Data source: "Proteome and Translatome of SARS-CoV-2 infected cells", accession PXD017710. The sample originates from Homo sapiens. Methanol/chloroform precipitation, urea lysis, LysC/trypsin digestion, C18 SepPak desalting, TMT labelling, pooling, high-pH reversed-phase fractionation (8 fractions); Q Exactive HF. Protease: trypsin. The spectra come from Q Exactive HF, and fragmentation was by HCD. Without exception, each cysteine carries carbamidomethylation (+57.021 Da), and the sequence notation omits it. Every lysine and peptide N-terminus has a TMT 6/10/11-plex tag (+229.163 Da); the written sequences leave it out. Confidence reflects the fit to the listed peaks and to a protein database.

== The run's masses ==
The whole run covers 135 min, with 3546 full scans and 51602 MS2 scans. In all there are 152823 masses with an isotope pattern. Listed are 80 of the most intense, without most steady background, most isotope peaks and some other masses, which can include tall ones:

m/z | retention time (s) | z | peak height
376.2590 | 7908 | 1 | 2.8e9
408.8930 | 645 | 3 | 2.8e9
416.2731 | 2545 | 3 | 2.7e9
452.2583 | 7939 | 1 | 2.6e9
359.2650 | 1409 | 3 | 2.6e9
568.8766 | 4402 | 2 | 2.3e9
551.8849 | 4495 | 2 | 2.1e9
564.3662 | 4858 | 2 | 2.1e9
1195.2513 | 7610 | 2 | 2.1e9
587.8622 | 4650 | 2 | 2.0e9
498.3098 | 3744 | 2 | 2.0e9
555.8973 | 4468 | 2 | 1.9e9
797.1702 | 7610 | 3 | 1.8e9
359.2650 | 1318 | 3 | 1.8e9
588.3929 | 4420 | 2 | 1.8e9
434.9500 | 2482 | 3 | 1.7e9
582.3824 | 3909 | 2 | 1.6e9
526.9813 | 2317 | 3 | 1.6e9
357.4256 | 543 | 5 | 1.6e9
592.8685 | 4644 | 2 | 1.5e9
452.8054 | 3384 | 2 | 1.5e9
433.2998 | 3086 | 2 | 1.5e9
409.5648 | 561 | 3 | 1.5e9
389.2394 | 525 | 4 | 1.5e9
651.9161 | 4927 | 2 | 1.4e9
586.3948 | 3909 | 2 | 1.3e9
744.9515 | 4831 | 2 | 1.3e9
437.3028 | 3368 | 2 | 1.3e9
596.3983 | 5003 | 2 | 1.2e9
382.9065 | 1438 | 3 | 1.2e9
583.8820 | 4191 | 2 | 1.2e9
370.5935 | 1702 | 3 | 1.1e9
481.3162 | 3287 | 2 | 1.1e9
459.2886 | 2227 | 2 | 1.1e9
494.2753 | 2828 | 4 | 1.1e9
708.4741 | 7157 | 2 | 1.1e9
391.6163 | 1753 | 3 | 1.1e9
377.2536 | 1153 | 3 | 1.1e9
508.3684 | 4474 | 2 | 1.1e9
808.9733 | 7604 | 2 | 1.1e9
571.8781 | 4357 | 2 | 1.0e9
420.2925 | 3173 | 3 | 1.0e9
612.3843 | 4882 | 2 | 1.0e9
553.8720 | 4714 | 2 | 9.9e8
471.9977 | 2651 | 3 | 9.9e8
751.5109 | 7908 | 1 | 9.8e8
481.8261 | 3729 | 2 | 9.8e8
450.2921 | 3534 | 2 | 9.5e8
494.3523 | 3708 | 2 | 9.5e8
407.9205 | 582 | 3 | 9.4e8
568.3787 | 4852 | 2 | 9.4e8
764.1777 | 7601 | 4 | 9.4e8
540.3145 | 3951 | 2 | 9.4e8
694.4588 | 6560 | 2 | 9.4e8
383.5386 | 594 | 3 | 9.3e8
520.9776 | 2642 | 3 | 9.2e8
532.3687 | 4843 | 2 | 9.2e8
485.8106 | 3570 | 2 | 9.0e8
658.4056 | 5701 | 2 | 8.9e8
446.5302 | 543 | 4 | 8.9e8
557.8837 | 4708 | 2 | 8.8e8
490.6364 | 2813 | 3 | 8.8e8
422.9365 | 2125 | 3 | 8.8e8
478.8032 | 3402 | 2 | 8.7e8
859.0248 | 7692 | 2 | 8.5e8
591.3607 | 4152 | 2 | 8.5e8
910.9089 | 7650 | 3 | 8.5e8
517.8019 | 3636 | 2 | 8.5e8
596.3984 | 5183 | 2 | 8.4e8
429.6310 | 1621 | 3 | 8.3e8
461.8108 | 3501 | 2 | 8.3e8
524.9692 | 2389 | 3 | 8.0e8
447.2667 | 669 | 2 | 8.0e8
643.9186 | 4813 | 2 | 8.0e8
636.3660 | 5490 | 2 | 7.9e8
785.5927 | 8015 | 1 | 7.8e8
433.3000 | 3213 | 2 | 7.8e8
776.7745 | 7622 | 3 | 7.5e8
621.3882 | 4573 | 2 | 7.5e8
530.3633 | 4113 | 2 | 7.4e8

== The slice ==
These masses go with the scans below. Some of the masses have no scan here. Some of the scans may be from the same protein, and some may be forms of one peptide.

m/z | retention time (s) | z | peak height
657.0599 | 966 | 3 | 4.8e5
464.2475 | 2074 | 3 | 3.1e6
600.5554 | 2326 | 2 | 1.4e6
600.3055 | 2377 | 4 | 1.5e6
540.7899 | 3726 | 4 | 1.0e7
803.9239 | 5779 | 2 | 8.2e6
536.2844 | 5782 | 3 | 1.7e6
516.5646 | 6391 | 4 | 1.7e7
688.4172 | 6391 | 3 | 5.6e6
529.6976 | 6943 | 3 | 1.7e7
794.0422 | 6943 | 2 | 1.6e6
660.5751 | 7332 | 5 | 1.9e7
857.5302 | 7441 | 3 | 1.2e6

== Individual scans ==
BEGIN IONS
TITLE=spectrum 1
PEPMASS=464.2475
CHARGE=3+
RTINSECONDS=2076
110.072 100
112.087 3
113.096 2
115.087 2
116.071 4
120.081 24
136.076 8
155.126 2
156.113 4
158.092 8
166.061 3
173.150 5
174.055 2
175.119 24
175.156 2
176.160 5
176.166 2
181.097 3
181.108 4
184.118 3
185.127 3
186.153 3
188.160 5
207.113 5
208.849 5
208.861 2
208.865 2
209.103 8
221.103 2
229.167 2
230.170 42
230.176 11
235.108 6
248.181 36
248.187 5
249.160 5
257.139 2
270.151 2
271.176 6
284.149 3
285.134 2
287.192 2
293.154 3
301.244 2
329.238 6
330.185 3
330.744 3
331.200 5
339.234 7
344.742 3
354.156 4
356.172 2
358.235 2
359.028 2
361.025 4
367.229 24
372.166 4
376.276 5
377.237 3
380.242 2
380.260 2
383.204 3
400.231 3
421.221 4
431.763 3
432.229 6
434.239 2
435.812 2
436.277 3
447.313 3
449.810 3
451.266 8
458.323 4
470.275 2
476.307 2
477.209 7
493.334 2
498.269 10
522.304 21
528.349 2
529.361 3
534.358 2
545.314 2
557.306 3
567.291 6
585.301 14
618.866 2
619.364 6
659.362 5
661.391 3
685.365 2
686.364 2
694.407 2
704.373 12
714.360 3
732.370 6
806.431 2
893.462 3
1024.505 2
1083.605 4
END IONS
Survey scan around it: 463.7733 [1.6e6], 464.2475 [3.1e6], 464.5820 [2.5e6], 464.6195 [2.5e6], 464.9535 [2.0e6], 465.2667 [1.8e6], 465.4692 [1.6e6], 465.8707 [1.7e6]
Marked peaks: 175.119 -> y_1 +R, 451.266 -> y_3 +YI, 522.304 -> y_4 +A, 659.362 -> y_5 +H, 330.185 -> y_5(2+), 806.431 -> y_6 +F, 893.462 -> y_7 +S, 1024.505 -> y_8 +M, 367.229 -> b_1 +H, 184.118 -> b_1(2+), 498.269 -> b_2 +M, 585.301 -> b_3 +S, 293.154 -> b_3(2+), 732.370 -> b_4 +F, 158.092 -> y_1-NH3, 271.176 -> y_2-NH3, 434.239 -> y_3-NH3, 567.291 -> b_3-H2O, 284.149 -> b_3-H2O(2+), 714.360 -> b_4-H2O, 339.234 -> a_1, 470.275 -> a_2, 557.306 -> a_3, 704.373 -> a_4, 181.108 -> HA-CO internal, 207.113 -> SF-CO internal, 209.103 -> HA internal, 235.108 -> SF internal, 257.139 -> FH-CO internal, 285.134 -> FH internal, 354.156 -> SFH-H2O internal, 356.172 -> FHA internal, 372.166 -> SFH internal, 110.072 -> Imm-H, 112.087 -> Imm-R-NH3, 120.081 -> Imm-F, 136.076 -> Imm-Y, 230.170 -> cleaved tag
Best candidate: HMSFHAYIR (99%)
From: Nuclear protein localization protein 4 homolog (NPLOC4, Q8TAT6)

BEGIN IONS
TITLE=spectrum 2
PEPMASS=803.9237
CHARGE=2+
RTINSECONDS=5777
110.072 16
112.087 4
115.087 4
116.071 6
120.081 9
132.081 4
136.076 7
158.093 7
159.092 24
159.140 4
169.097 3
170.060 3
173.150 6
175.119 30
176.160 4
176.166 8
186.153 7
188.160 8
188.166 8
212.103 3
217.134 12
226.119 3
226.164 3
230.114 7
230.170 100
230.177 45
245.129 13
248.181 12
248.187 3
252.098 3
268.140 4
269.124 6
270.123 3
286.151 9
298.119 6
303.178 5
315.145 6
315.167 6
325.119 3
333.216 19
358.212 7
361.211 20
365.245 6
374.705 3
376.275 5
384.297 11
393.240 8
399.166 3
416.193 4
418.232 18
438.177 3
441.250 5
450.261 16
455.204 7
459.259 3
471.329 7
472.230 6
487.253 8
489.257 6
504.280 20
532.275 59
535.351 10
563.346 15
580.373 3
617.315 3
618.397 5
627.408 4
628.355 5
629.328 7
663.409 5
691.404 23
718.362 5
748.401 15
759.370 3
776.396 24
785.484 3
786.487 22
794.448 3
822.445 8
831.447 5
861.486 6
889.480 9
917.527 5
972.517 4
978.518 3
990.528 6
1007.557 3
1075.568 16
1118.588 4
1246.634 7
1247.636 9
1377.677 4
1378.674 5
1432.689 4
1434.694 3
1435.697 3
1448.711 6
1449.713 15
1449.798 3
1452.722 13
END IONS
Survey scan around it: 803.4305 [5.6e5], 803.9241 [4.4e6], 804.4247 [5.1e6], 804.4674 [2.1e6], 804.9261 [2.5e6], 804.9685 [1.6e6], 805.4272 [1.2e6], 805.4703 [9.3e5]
Marked peaks: 175.119 -> y_1 +R, 303.178 -> y_2 +Q, 489.257 -> y_3 +W, 617.315 -> y_4 +Q, 718.362 -> y_5 +T, 831.447 -> y_6 +L, 978.518 -> y_7 +F, 1075.568 -> y_8 +P, 1246.634 -> y_10 +GN, 361.211 -> b_1 +M, 418.232 -> b_2 +G, 532.275 -> b_3 +N, 629.328 -> b_4 +P, 776.396 -> b_5 +F, 889.480 -> b_6 +L, 990.528 -> b_7 +T, 1118.588 -> b_8 +Q, 158.093 -> y_1-NH3, 286.151 -> y_2-NH3, 472.230 -> y_3-NH3, 759.370 -> b_5-NH3, 972.517 -> b_7-H2O, 333.216 -> a_1, 504.280 -> a_3, 748.401 -> a_5, 861.486 -> a_6, 269.124 -> GNP internal, 358.212 -> PFL internal, 416.193 -> TQW internal, 459.259 -> PFLT internal, 112.087 -> Imm-R-NH3, 120.081 -> Imm-F, 159.092 -> Imm-W, 230.170 -> cleaved tag, 1247.636 -> y_10 M+1
Best candidate: MGNPFLTQWQR (99%)
From: Beta-adrenergic receptor kinase 1 (GRK2, P25098)

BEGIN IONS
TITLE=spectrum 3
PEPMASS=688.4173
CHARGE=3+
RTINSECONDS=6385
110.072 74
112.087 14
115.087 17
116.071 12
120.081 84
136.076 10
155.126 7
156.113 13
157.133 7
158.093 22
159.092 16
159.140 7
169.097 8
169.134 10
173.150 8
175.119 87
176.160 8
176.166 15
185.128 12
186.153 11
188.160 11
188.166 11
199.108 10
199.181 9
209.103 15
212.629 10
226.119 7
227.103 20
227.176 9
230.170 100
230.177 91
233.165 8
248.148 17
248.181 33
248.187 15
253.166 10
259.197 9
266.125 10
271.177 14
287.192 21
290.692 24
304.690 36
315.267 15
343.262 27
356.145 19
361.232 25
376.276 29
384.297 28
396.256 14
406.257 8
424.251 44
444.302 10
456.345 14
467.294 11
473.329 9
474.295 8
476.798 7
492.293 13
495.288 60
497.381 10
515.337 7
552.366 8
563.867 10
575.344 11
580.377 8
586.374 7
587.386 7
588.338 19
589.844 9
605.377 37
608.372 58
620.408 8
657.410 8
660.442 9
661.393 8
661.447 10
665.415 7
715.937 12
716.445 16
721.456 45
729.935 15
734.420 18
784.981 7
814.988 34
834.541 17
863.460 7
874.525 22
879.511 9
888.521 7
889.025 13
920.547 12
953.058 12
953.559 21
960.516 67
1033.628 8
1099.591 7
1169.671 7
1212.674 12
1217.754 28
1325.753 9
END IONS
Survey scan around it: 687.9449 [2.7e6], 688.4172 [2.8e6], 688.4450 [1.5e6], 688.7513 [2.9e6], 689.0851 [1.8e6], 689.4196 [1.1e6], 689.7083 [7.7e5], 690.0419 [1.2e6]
Marked peaks: 175.119 -> y_1 +R, 492.293 -> y_4 +GFL, 605.377 -> y_5 +L, 734.420 -> y_6 +E, 863.460 -> y_7 +E, 960.516 -> y_8 +P, 784.981 -> y_13(2+), 889.025 -> y_15(2+) +HA, 287.192 -> b_1 +G, 424.251 -> b_2 +H, 212.629 -> b_2(2+), 495.288 -> b_3 +A, 248.148 -> b_3(2+), 608.372 -> b_4 +L, 304.690 -> b_4(2+), 721.456 -> b_5 +L, 361.232 -> b_5(2+), 834.541 -> b_6 +I, 552.366 -> b_8(2+) +LR, 665.415 -> b_10(2+) +PE, 729.935 -> b_11(2+) +E, 814.988 -> b_13(2+) +LG, 888.521 -> b_14(2+) +F, 158.093 -> y_1-NH3, 271.177 -> y_2-NH3, 1099.591 -> y_9-NH3, 1212.674 -> y_10-NH3, 1325.753 -> y_11-NH3, 879.511 -> b_14-H2O(2+), 259.197 -> a_1, 396.256 -> a_2, 467.294 -> a_3, 580.377 -> a_4, 157.133 -> AL-CO internal, 185.128 -> AL internal, 199.108 -> PE-CO internal, 199.181 -> LL-CO internal, 209.103 -> HA internal, 227.103 -> PE internal, 227.176 -> LL internal, 356.145 -> PEE internal, 110.072 -> Imm-H, 112.087 -> Imm-R-NH3, 120.081 -> Imm-F, 230.170 -> cleaved tag
Best candidate: GHALLILRPEELGFLR (99%)
From: ATP-dependent RNA helicase DDX18 (DDX18, Q9NVP1)

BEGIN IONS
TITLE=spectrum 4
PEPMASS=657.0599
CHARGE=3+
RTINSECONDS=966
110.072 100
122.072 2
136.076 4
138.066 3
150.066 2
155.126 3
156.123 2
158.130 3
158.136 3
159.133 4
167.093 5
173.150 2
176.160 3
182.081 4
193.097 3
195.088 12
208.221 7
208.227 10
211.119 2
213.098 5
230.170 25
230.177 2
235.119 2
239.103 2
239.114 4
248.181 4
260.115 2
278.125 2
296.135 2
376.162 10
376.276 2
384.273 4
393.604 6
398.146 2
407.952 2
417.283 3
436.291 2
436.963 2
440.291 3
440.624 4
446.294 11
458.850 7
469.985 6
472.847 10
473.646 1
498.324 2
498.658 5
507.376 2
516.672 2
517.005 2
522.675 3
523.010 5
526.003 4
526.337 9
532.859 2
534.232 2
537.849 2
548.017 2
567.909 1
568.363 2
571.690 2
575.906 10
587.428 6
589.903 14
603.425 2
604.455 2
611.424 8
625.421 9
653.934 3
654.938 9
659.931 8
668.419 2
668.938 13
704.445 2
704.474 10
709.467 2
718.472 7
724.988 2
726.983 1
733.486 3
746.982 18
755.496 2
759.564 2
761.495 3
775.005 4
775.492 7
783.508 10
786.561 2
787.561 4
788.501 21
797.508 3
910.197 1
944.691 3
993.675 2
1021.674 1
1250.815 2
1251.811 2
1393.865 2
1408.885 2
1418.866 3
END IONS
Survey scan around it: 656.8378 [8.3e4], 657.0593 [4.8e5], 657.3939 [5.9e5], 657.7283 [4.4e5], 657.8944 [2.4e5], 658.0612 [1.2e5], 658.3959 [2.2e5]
Marked peaks: 182.081 -> y_1 +Y, 239.103 -> y_2 +G, 376.162 -> y_3 +H, 534.232 -> y_5 +GT, 587.428 -> b_1 +K, 944.691 -> b_2 +K, 472.847 -> b_2(2+), 589.903 -> b_4(2+) +PH, 625.421 -> b_5(2+) +A, 668.938 -> b_6(2+) +S, 718.472 -> b_7(2+) +V, 746.982 -> b_8(2+) +G, 797.508 -> b_9(2+) +T, 659.931 -> b_6-H2O(2+), 709.467 -> b_7-H2O(2+), 788.501 -> b_9-H2O(2+), 167.093 -> HG-CO internal, 195.088 -> HG internal, 211.119 -> TH-CO internal, 235.119 -> PH internal, 239.114 -> TH internal, 278.125 -> HAS-H2O internal, 296.135 -> HAS internal, 110.072 -> Imm-H, 136.076 -> Imm-Y, 230.170 -> cleaved tag
Best candidate: KKPHASVGTHGY (99%)
From: Beta-adrenergic receptor kinase 1 (GRK2, P25098) (or a close relative)

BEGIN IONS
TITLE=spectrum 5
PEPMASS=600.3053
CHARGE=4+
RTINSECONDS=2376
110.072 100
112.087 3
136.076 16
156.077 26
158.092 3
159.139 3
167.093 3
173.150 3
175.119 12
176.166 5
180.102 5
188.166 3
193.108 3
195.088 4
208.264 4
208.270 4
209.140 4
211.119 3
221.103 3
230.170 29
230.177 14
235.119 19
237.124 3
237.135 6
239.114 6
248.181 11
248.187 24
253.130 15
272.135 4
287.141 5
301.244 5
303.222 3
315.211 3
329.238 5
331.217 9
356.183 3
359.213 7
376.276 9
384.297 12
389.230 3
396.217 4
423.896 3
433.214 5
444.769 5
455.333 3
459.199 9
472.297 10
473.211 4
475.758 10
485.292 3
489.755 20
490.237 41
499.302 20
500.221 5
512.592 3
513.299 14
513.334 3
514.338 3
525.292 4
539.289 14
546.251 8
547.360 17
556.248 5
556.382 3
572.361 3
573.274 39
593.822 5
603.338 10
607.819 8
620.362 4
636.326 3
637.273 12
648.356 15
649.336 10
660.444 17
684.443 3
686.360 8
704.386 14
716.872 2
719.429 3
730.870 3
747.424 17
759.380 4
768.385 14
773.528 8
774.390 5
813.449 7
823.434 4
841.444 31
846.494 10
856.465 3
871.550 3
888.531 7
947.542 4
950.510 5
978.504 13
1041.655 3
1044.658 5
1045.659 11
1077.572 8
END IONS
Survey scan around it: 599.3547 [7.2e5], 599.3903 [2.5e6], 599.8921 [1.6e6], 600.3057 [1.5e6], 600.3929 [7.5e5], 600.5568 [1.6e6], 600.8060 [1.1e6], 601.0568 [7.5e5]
Marked peaks: 175.119 -> y_1 +R, 433.214 -> y_4 +GSN, 490.237 -> y_5 +G, 637.273 -> y_6 +M[+15.9949], 359.213 -> b_1 +E, 472.297 -> b_2 +L, 603.338 -> b_3 +M, 704.386 -> b_4 +T, 841.444 -> b_5 +H, 978.504 -> b_6 +H, 489.755 -> b_6(2+), 1077.572 -> b_7 +V, 539.289 -> b_7(2+), 607.819 -> b_8(2+) +H, 768.385 -> b_11(2+) +TYG, 512.592 -> b_11(3+), 158.092 -> y_1-NH3, 272.135 -> y_2-NH3, 473.211 -> y_5-NH3, 573.274 -> y_6-CH4SO, 686.360 -> y_7-CH4SO, 856.465 -> y_9-CH4SO, 823.434 -> b_5-H2O, 649.336 -> b_9-H2O(2+), 730.870 -> b_10-H2O(2+), 759.380 -> b_11-H2O(2+), 331.217 -> a_1, 813.449 -> a_5, 950.510 -> a_6, 209.140 -> HV-CO internal, 211.119 -> TH-CO internal, 221.103 -> TH-H2O internal, 237.135 -> HV internal, 239.114 -> TH internal, 459.199 -> HTYG internal, 110.072 -> Imm-H, 112.087 -> Imm-R-NH3, 136.076 -> Imm-Y, 230.170 -> cleaved tag
Best candidate: ELMTHHVHTYGLIM[+15.9949]GGSNR (99%)
From: ATP-dependent RNA helicase DDX18 (DDX18, Q9NVP1)

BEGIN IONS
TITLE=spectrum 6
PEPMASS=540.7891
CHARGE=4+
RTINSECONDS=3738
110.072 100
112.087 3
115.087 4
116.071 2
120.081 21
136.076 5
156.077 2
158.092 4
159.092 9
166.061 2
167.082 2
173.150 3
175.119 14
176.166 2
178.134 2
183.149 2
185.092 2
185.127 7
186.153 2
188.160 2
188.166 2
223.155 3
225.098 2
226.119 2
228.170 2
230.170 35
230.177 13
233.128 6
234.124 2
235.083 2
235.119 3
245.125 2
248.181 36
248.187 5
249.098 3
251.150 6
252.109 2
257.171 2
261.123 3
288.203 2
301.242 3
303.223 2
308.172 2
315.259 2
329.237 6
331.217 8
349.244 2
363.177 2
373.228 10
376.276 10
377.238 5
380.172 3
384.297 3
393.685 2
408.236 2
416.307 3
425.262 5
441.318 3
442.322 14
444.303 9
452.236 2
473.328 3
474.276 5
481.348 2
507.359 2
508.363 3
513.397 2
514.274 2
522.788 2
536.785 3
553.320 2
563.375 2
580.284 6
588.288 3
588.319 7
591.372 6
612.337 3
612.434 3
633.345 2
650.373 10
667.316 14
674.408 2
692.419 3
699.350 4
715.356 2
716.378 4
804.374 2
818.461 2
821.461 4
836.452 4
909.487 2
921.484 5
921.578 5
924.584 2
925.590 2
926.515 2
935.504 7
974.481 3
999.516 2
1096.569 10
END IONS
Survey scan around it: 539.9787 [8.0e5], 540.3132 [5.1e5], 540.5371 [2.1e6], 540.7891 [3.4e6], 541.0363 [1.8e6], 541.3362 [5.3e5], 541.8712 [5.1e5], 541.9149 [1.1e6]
Marked peaks: 175.119 -> y_1 +R, 580.284 -> y_5, 667.316 -> y_6 +S, 804.374 -> y_7 +H, 974.481 -> y_9 +GL, 331.217 -> b_1 +T, 444.303 -> b_2 +L, 591.372 -> b_3 +F, 692.419 -> b_4 +T, 821.461 -> b_5 +E, 935.504 -> b_6 +N, 536.785 -> b_7(2+) +H, 158.092 -> y_1-NH3, 245.125 -> y_2-NH3, 393.685 -> y_7-H2O(2+), 674.408 -> b_4-H2O, 303.223 -> a_1, 416.307 -> a_2, 563.375 -> a_3, 308.172 -> HLG internal, 110.072 -> Imm-H, 112.087 -> Imm-R-NH3, 120.081 -> Imm-F, 230.170 -> cleaved tag
Best candidate: TLFTENHLGLHSGNFSR isolated at M+1 (99%)
From: Protein FAM83D (FAM83D, Q9H4H8)

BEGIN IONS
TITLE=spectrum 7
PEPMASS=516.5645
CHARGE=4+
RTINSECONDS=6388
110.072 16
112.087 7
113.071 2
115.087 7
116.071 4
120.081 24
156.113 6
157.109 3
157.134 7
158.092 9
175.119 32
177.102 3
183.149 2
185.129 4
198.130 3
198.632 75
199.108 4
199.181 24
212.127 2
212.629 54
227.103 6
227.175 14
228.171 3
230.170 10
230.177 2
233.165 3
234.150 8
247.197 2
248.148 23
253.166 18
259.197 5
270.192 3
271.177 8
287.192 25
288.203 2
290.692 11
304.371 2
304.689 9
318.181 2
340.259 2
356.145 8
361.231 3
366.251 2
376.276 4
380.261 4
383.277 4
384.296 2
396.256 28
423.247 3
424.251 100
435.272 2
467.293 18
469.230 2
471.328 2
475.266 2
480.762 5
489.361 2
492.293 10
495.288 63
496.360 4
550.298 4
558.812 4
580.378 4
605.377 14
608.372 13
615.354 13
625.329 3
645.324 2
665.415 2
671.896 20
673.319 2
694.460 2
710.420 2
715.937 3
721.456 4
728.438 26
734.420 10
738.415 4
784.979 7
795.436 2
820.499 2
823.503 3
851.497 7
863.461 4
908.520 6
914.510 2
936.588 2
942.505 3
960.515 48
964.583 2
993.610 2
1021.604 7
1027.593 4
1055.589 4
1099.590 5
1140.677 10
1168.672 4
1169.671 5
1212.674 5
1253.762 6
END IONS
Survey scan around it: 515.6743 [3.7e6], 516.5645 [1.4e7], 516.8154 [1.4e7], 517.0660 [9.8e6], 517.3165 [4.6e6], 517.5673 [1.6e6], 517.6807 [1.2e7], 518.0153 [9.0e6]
The same neutral mass as scan 3, in a different charge state and at about the same time. Shared peaks include scan 3's b_10(2+), y_1, y_4, y_5, y_6, y_7, y_8 and y_13(2+).
Marked peaks: 175.119 -> y_1 +R, 288.203 -> y_2 +L, 435.272 -> y_3 +F, 492.293 -> y_4 +G, 605.377 -> y_5 +L, 734.420 -> y_6 +E, 863.461 -> y_7 +E, 960.515 -> y_8 +P, 480.762 -> y_8(2+), 558.812 -> y_9(2+) +R, 615.354 -> y_10(2+) +L, 671.896 -> y_11(2+) +I, 728.438 -> y_12(2+) +L, 784.979 -> y_13(2+) +L, 820.499 -> y_14(2+) +A, 287.192 -> b_1 +G, 424.251 -> b_2 +H, 212.629 -> b_2(2+), 495.288 -> b_3 +A, 248.148 -> b_3(2+), 608.372 -> b_4 +L, 304.689 -> b_4(2+), 721.456 -> b_5 +L, 361.231 -> b_5(2+), 665.415 -> b_10(2+), 157.109 -> y_1-H2O, 158.092 -> y_1-NH3, 270.192 -> y_2-H2O, 271.177 -> y_2-NH3, 475.266 -> y_4-NH3, 942.505 -> y_8-H2O, 1099.590 -> y_9-NH3, 550.298 -> y_9-NH3(2+), 1212.674 -> y_10-NH3, 259.197 -> a_1, 396.256 -> a_2, 467.293 -> a_3, 580.378 -> a_4, 157.134 -> AL-CO internal, 185.129 -> AL internal, 199.108 -> PE-CO internal, 199.181 -> LL-CO internal, 227.103 -> PE internal, 227.175 -> LL internal, 318.181 -> LGF internal, 340.259 -> LLI internal, 356.145 -> PEE internal, 383.277 -> ILR internal, 469.230 -> PEEL internal, 496.360 -> LILR internal, 673.319 -> PEELGF internal, 110.072 -> Imm-H, 112.087 -> Imm-R-NH3, 120.081 -> Imm-F, 230.170 -> cleaved tag
Best candidate: GHALLILRPEELGFLR (99%)
From: ATP-dependent RNA helicase DDX18 (DDX18, Q9NVP1)

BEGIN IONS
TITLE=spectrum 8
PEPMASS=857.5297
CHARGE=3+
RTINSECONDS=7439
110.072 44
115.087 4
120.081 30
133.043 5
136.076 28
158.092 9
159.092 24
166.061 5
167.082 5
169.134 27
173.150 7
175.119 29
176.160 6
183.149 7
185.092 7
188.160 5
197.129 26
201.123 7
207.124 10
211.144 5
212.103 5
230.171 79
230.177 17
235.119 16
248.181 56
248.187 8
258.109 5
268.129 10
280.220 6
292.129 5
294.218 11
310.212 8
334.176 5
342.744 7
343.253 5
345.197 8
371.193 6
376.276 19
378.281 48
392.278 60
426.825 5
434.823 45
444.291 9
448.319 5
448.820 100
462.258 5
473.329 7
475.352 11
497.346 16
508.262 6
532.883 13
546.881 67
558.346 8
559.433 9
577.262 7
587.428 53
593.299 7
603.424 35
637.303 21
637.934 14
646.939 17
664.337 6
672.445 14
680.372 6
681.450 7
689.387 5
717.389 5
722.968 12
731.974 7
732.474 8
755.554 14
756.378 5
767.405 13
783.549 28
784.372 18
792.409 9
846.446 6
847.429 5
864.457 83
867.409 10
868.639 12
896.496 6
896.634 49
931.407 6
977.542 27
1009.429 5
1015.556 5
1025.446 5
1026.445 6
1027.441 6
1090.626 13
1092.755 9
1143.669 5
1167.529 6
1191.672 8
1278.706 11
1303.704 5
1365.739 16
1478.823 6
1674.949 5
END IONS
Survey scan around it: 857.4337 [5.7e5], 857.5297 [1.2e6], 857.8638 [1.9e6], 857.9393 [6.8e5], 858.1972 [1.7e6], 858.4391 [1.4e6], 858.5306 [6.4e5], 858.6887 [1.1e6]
Marked peaks: 175.119 -> y_1 +R, 680.372 -> y_5, 767.405 -> y_6 +S, 864.457 -> y_7 +P, 977.542 -> y_8 +L, 1090.626 -> y_9 +I, 1191.672 -> y_10 +T, 1278.706 -> y_11 +S, 1365.739 -> y_12 +S, 1478.823 -> y_13 +L, 1674.949 -> y_15 +PV, 587.428 -> b_1 +K, 294.218 -> b_1(2+), 342.744 -> b_2(2+) +P, 783.549 -> b_3 +V, 392.278 -> b_3(2+), 896.634 -> b_4 +I, 448.820 -> b_4(2+), 497.346 -> b_5(2+) +P, 1092.755 -> b_6 +V, 546.881 -> b_6(2+), 603.424 -> b_7(2+) +L, 646.939 -> b_8(2+) +S, 158.092 -> y_1-NH3, 846.446 -> y_7-H2O, 847.429 -> y_7-NH3, 637.934 -> b_8-H2O(2+), 681.450 -> b_9-H2O(2+), 731.974 -> b_10-H2O(2+), 559.433 -> a_1, 755.554 -> a_3, 868.639 -> a_4, 167.082 -> PS-H2O internal, 169.134 -> PV-CO internal, 183.149 -> IP-CO internal, 185.092 -> PS internal, 197.129 -> PV internal, 201.123 -> LS internal, 211.144 -> IP internal, 292.129 -> YQ internal, 310.212 -> PVI internal, 577.262 -> PSTYQ internal, 136.076 -> Imm-Y, 230.171 -> cleaved tag, 732.474 -> b_10-H2O(2+) M+1
Best candidate: KPVIPVLSSTILPSTYQIR (99%)
From: Phosphoinositide 3-kinase regulatory subunit 4 (PIK3R4, Q99570)

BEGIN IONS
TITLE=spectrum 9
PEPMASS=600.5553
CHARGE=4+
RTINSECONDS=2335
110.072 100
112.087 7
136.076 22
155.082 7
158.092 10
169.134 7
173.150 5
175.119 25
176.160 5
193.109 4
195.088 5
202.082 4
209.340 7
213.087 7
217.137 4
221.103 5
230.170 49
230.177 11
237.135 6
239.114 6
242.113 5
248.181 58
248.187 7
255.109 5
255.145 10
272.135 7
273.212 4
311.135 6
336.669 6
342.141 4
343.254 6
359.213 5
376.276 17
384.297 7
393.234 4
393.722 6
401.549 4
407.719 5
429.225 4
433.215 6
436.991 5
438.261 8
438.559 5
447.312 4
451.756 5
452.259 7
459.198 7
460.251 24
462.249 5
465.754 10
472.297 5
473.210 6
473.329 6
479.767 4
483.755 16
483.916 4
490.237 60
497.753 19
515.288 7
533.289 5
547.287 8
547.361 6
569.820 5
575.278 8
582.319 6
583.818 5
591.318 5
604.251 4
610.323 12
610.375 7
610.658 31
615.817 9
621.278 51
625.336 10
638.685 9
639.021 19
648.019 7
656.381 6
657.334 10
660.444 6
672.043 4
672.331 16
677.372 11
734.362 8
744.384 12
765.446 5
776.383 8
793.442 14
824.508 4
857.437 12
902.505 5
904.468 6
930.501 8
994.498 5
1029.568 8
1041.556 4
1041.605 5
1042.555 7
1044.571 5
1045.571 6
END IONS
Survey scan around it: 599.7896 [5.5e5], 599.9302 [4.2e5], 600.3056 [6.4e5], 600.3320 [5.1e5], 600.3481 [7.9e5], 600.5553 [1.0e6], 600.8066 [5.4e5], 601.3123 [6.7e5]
Marked peaks: 175.119 -> y_1 +R, 433.215 -> y_4 +GSN, 490.237 -> y_5 +G, 621.278 -> y_6 +M, 734.362 -> y_7 +I, 904.468 -> y_9 +GL, 359.213 -> b_1 +E, 472.297 -> b_2 +L, 857.437 -> b_5 +M[+15.9949]TH, 429.225 -> b_5(2+), 994.498 -> b_6 +H, 497.753 -> b_6(2+), 547.287 -> b_7(2+) +V, 615.817 -> b_8(2+) +H, 776.383 -> b_11(2+) +TYG, 158.092 -> y_1-NH3, 272.135 -> y_2-NH3, 473.210 -> y_5-NH3, 604.251 -> y_6-NH3, 656.381 -> b_4-CH4SO, 793.442 -> b_5-CH4SO, 930.501 -> b_6-CH4SO, 1029.568 -> b_7-CH4SO, 657.334 -> b_9-H2O(2+), 202.082 -> GGS internal, 459.198 -> HTYG internal, 110.072 -> Imm-H, 112.087 -> Imm-R-NH3, 136.076 -> Imm-Y, 230.170 -> cleaved tag
Best candidate: ELM[+15.9949]THHVHTYGLIMGGSNR isolated at M+1 (99%)
From: ATP-dependent RNA helicase DDX18 (DDX18, Q9NVP1)

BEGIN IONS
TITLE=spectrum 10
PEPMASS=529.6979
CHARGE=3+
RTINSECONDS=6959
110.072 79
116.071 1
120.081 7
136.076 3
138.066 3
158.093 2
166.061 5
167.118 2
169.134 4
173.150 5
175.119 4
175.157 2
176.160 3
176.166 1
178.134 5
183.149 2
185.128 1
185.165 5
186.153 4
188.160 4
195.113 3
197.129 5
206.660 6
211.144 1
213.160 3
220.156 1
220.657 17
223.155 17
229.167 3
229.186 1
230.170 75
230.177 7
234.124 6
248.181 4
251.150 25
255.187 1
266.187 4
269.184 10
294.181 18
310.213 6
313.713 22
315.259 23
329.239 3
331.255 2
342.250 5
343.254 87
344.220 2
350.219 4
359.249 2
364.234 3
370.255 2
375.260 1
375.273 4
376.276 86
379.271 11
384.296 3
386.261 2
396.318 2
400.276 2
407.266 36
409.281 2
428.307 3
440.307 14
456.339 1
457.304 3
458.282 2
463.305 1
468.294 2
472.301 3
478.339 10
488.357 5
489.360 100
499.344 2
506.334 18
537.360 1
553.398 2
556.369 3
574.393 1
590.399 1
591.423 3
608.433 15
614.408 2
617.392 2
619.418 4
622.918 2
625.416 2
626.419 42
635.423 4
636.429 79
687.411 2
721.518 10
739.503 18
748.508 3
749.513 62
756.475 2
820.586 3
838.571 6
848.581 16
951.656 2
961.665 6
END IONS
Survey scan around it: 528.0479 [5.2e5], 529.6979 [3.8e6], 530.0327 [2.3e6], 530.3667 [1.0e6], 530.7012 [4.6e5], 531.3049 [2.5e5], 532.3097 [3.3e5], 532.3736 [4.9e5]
Marked peaks: 376.276 -> y_1 +K, 489.360 -> y_2 +L, 626.419 -> y_3 +H, 313.713 -> y_3(2+), 739.503 -> y_4 +L, 370.255 -> y_4(2+), 838.571 -> y_5 +V, 951.656 -> y_6 +L, 574.393 -> y_8(2+) +PV, 622.918 -> y_9(2+) +P, 343.254 -> b_1 +L, 440.307 -> b_2 +P, 537.360 -> b_3 +P, 636.429 -> b_4 +V, 749.513 -> b_5 +L, 848.581 -> b_6 +V, 961.665 -> b_7 +L, 359.249 -> y_1-NH3, 614.408 -> y_9-NH3(2+), 315.259 -> a_1, 608.433 -> a_4, 721.518 -> a_5, 820.586 -> a_6, 167.118 -> PP-CO internal, 169.134 -> PV-CO internal, 185.165 -> VL-CO internal, 195.113 -> PP internal, 197.129 -> PV internal, 213.160 -> VL internal, 223.155 -> LH-CO internal, 251.150 -> LH internal, 294.181 -> PPV internal, 310.213 -> PVL internal, 350.219 -> VLH internal, 364.234 -> LHL internal, 407.266 -> PPVL internal, 409.281 -> PVLV internal, 463.305 -> LVLH internal, 506.334 -> PPVLV internal, 619.418 -> PPVLVL internal, 110.072 -> Imm-H, 230.170 -> cleaved tag
Best candidate: LPPVLVLHLK (99%)
From: Ubiquitin carboxyl-terminal hydrolase 10 (USP10, Q14694)

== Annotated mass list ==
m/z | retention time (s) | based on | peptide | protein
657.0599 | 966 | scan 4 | KKPHASVGTHGY | GRK2 (or a close relative)
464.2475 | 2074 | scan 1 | HMSFHAYIR | NPLOC4
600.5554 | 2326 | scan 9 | ELM[+15.9949]THHVHTYGLIMGGSNR isolated at M+1 | DDX18
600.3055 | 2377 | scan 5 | ELMTHHVHTYGLIM[+15.9949]GGSNR | DDX18
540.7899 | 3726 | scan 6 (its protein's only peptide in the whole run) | TLFTENHLGLHSGNFSR isolated at M+1 | FAM83D (rests on one peptide)
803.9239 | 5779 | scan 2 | MGNPFLTQWQR | GRK2
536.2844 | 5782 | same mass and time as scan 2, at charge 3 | MGNPFLTQWQR | GRK2
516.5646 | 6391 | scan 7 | GHALLILRPEELGFLR | DDX18
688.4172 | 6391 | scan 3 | GHALLILRPEELGFLR | DDX18
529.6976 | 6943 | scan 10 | LPPVLVLHLK | USP10
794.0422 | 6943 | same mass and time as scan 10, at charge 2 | LPPVLVLHLK | USP10
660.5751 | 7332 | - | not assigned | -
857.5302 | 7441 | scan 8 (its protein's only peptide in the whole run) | KPVIPVLSSTILPSTYQIR | PIK3R4 (rests on one peptide)

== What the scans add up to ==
- Scans 2 and 4: 2 peptides of Beta-adrenergic receptor kinase 1 (GRK2, P25098). These scans cover residues 345-356 and 568-578 of its 689 residues. 1 of the peptides could also come from a close relative.
- Scans 3, 5, 7 and 9: 2 peptides of ATP-dependent RNA helicase DDX18 (DDX18, Q9NVP1). These scans cover residues 273-291 and 524-539 of its 670 residues.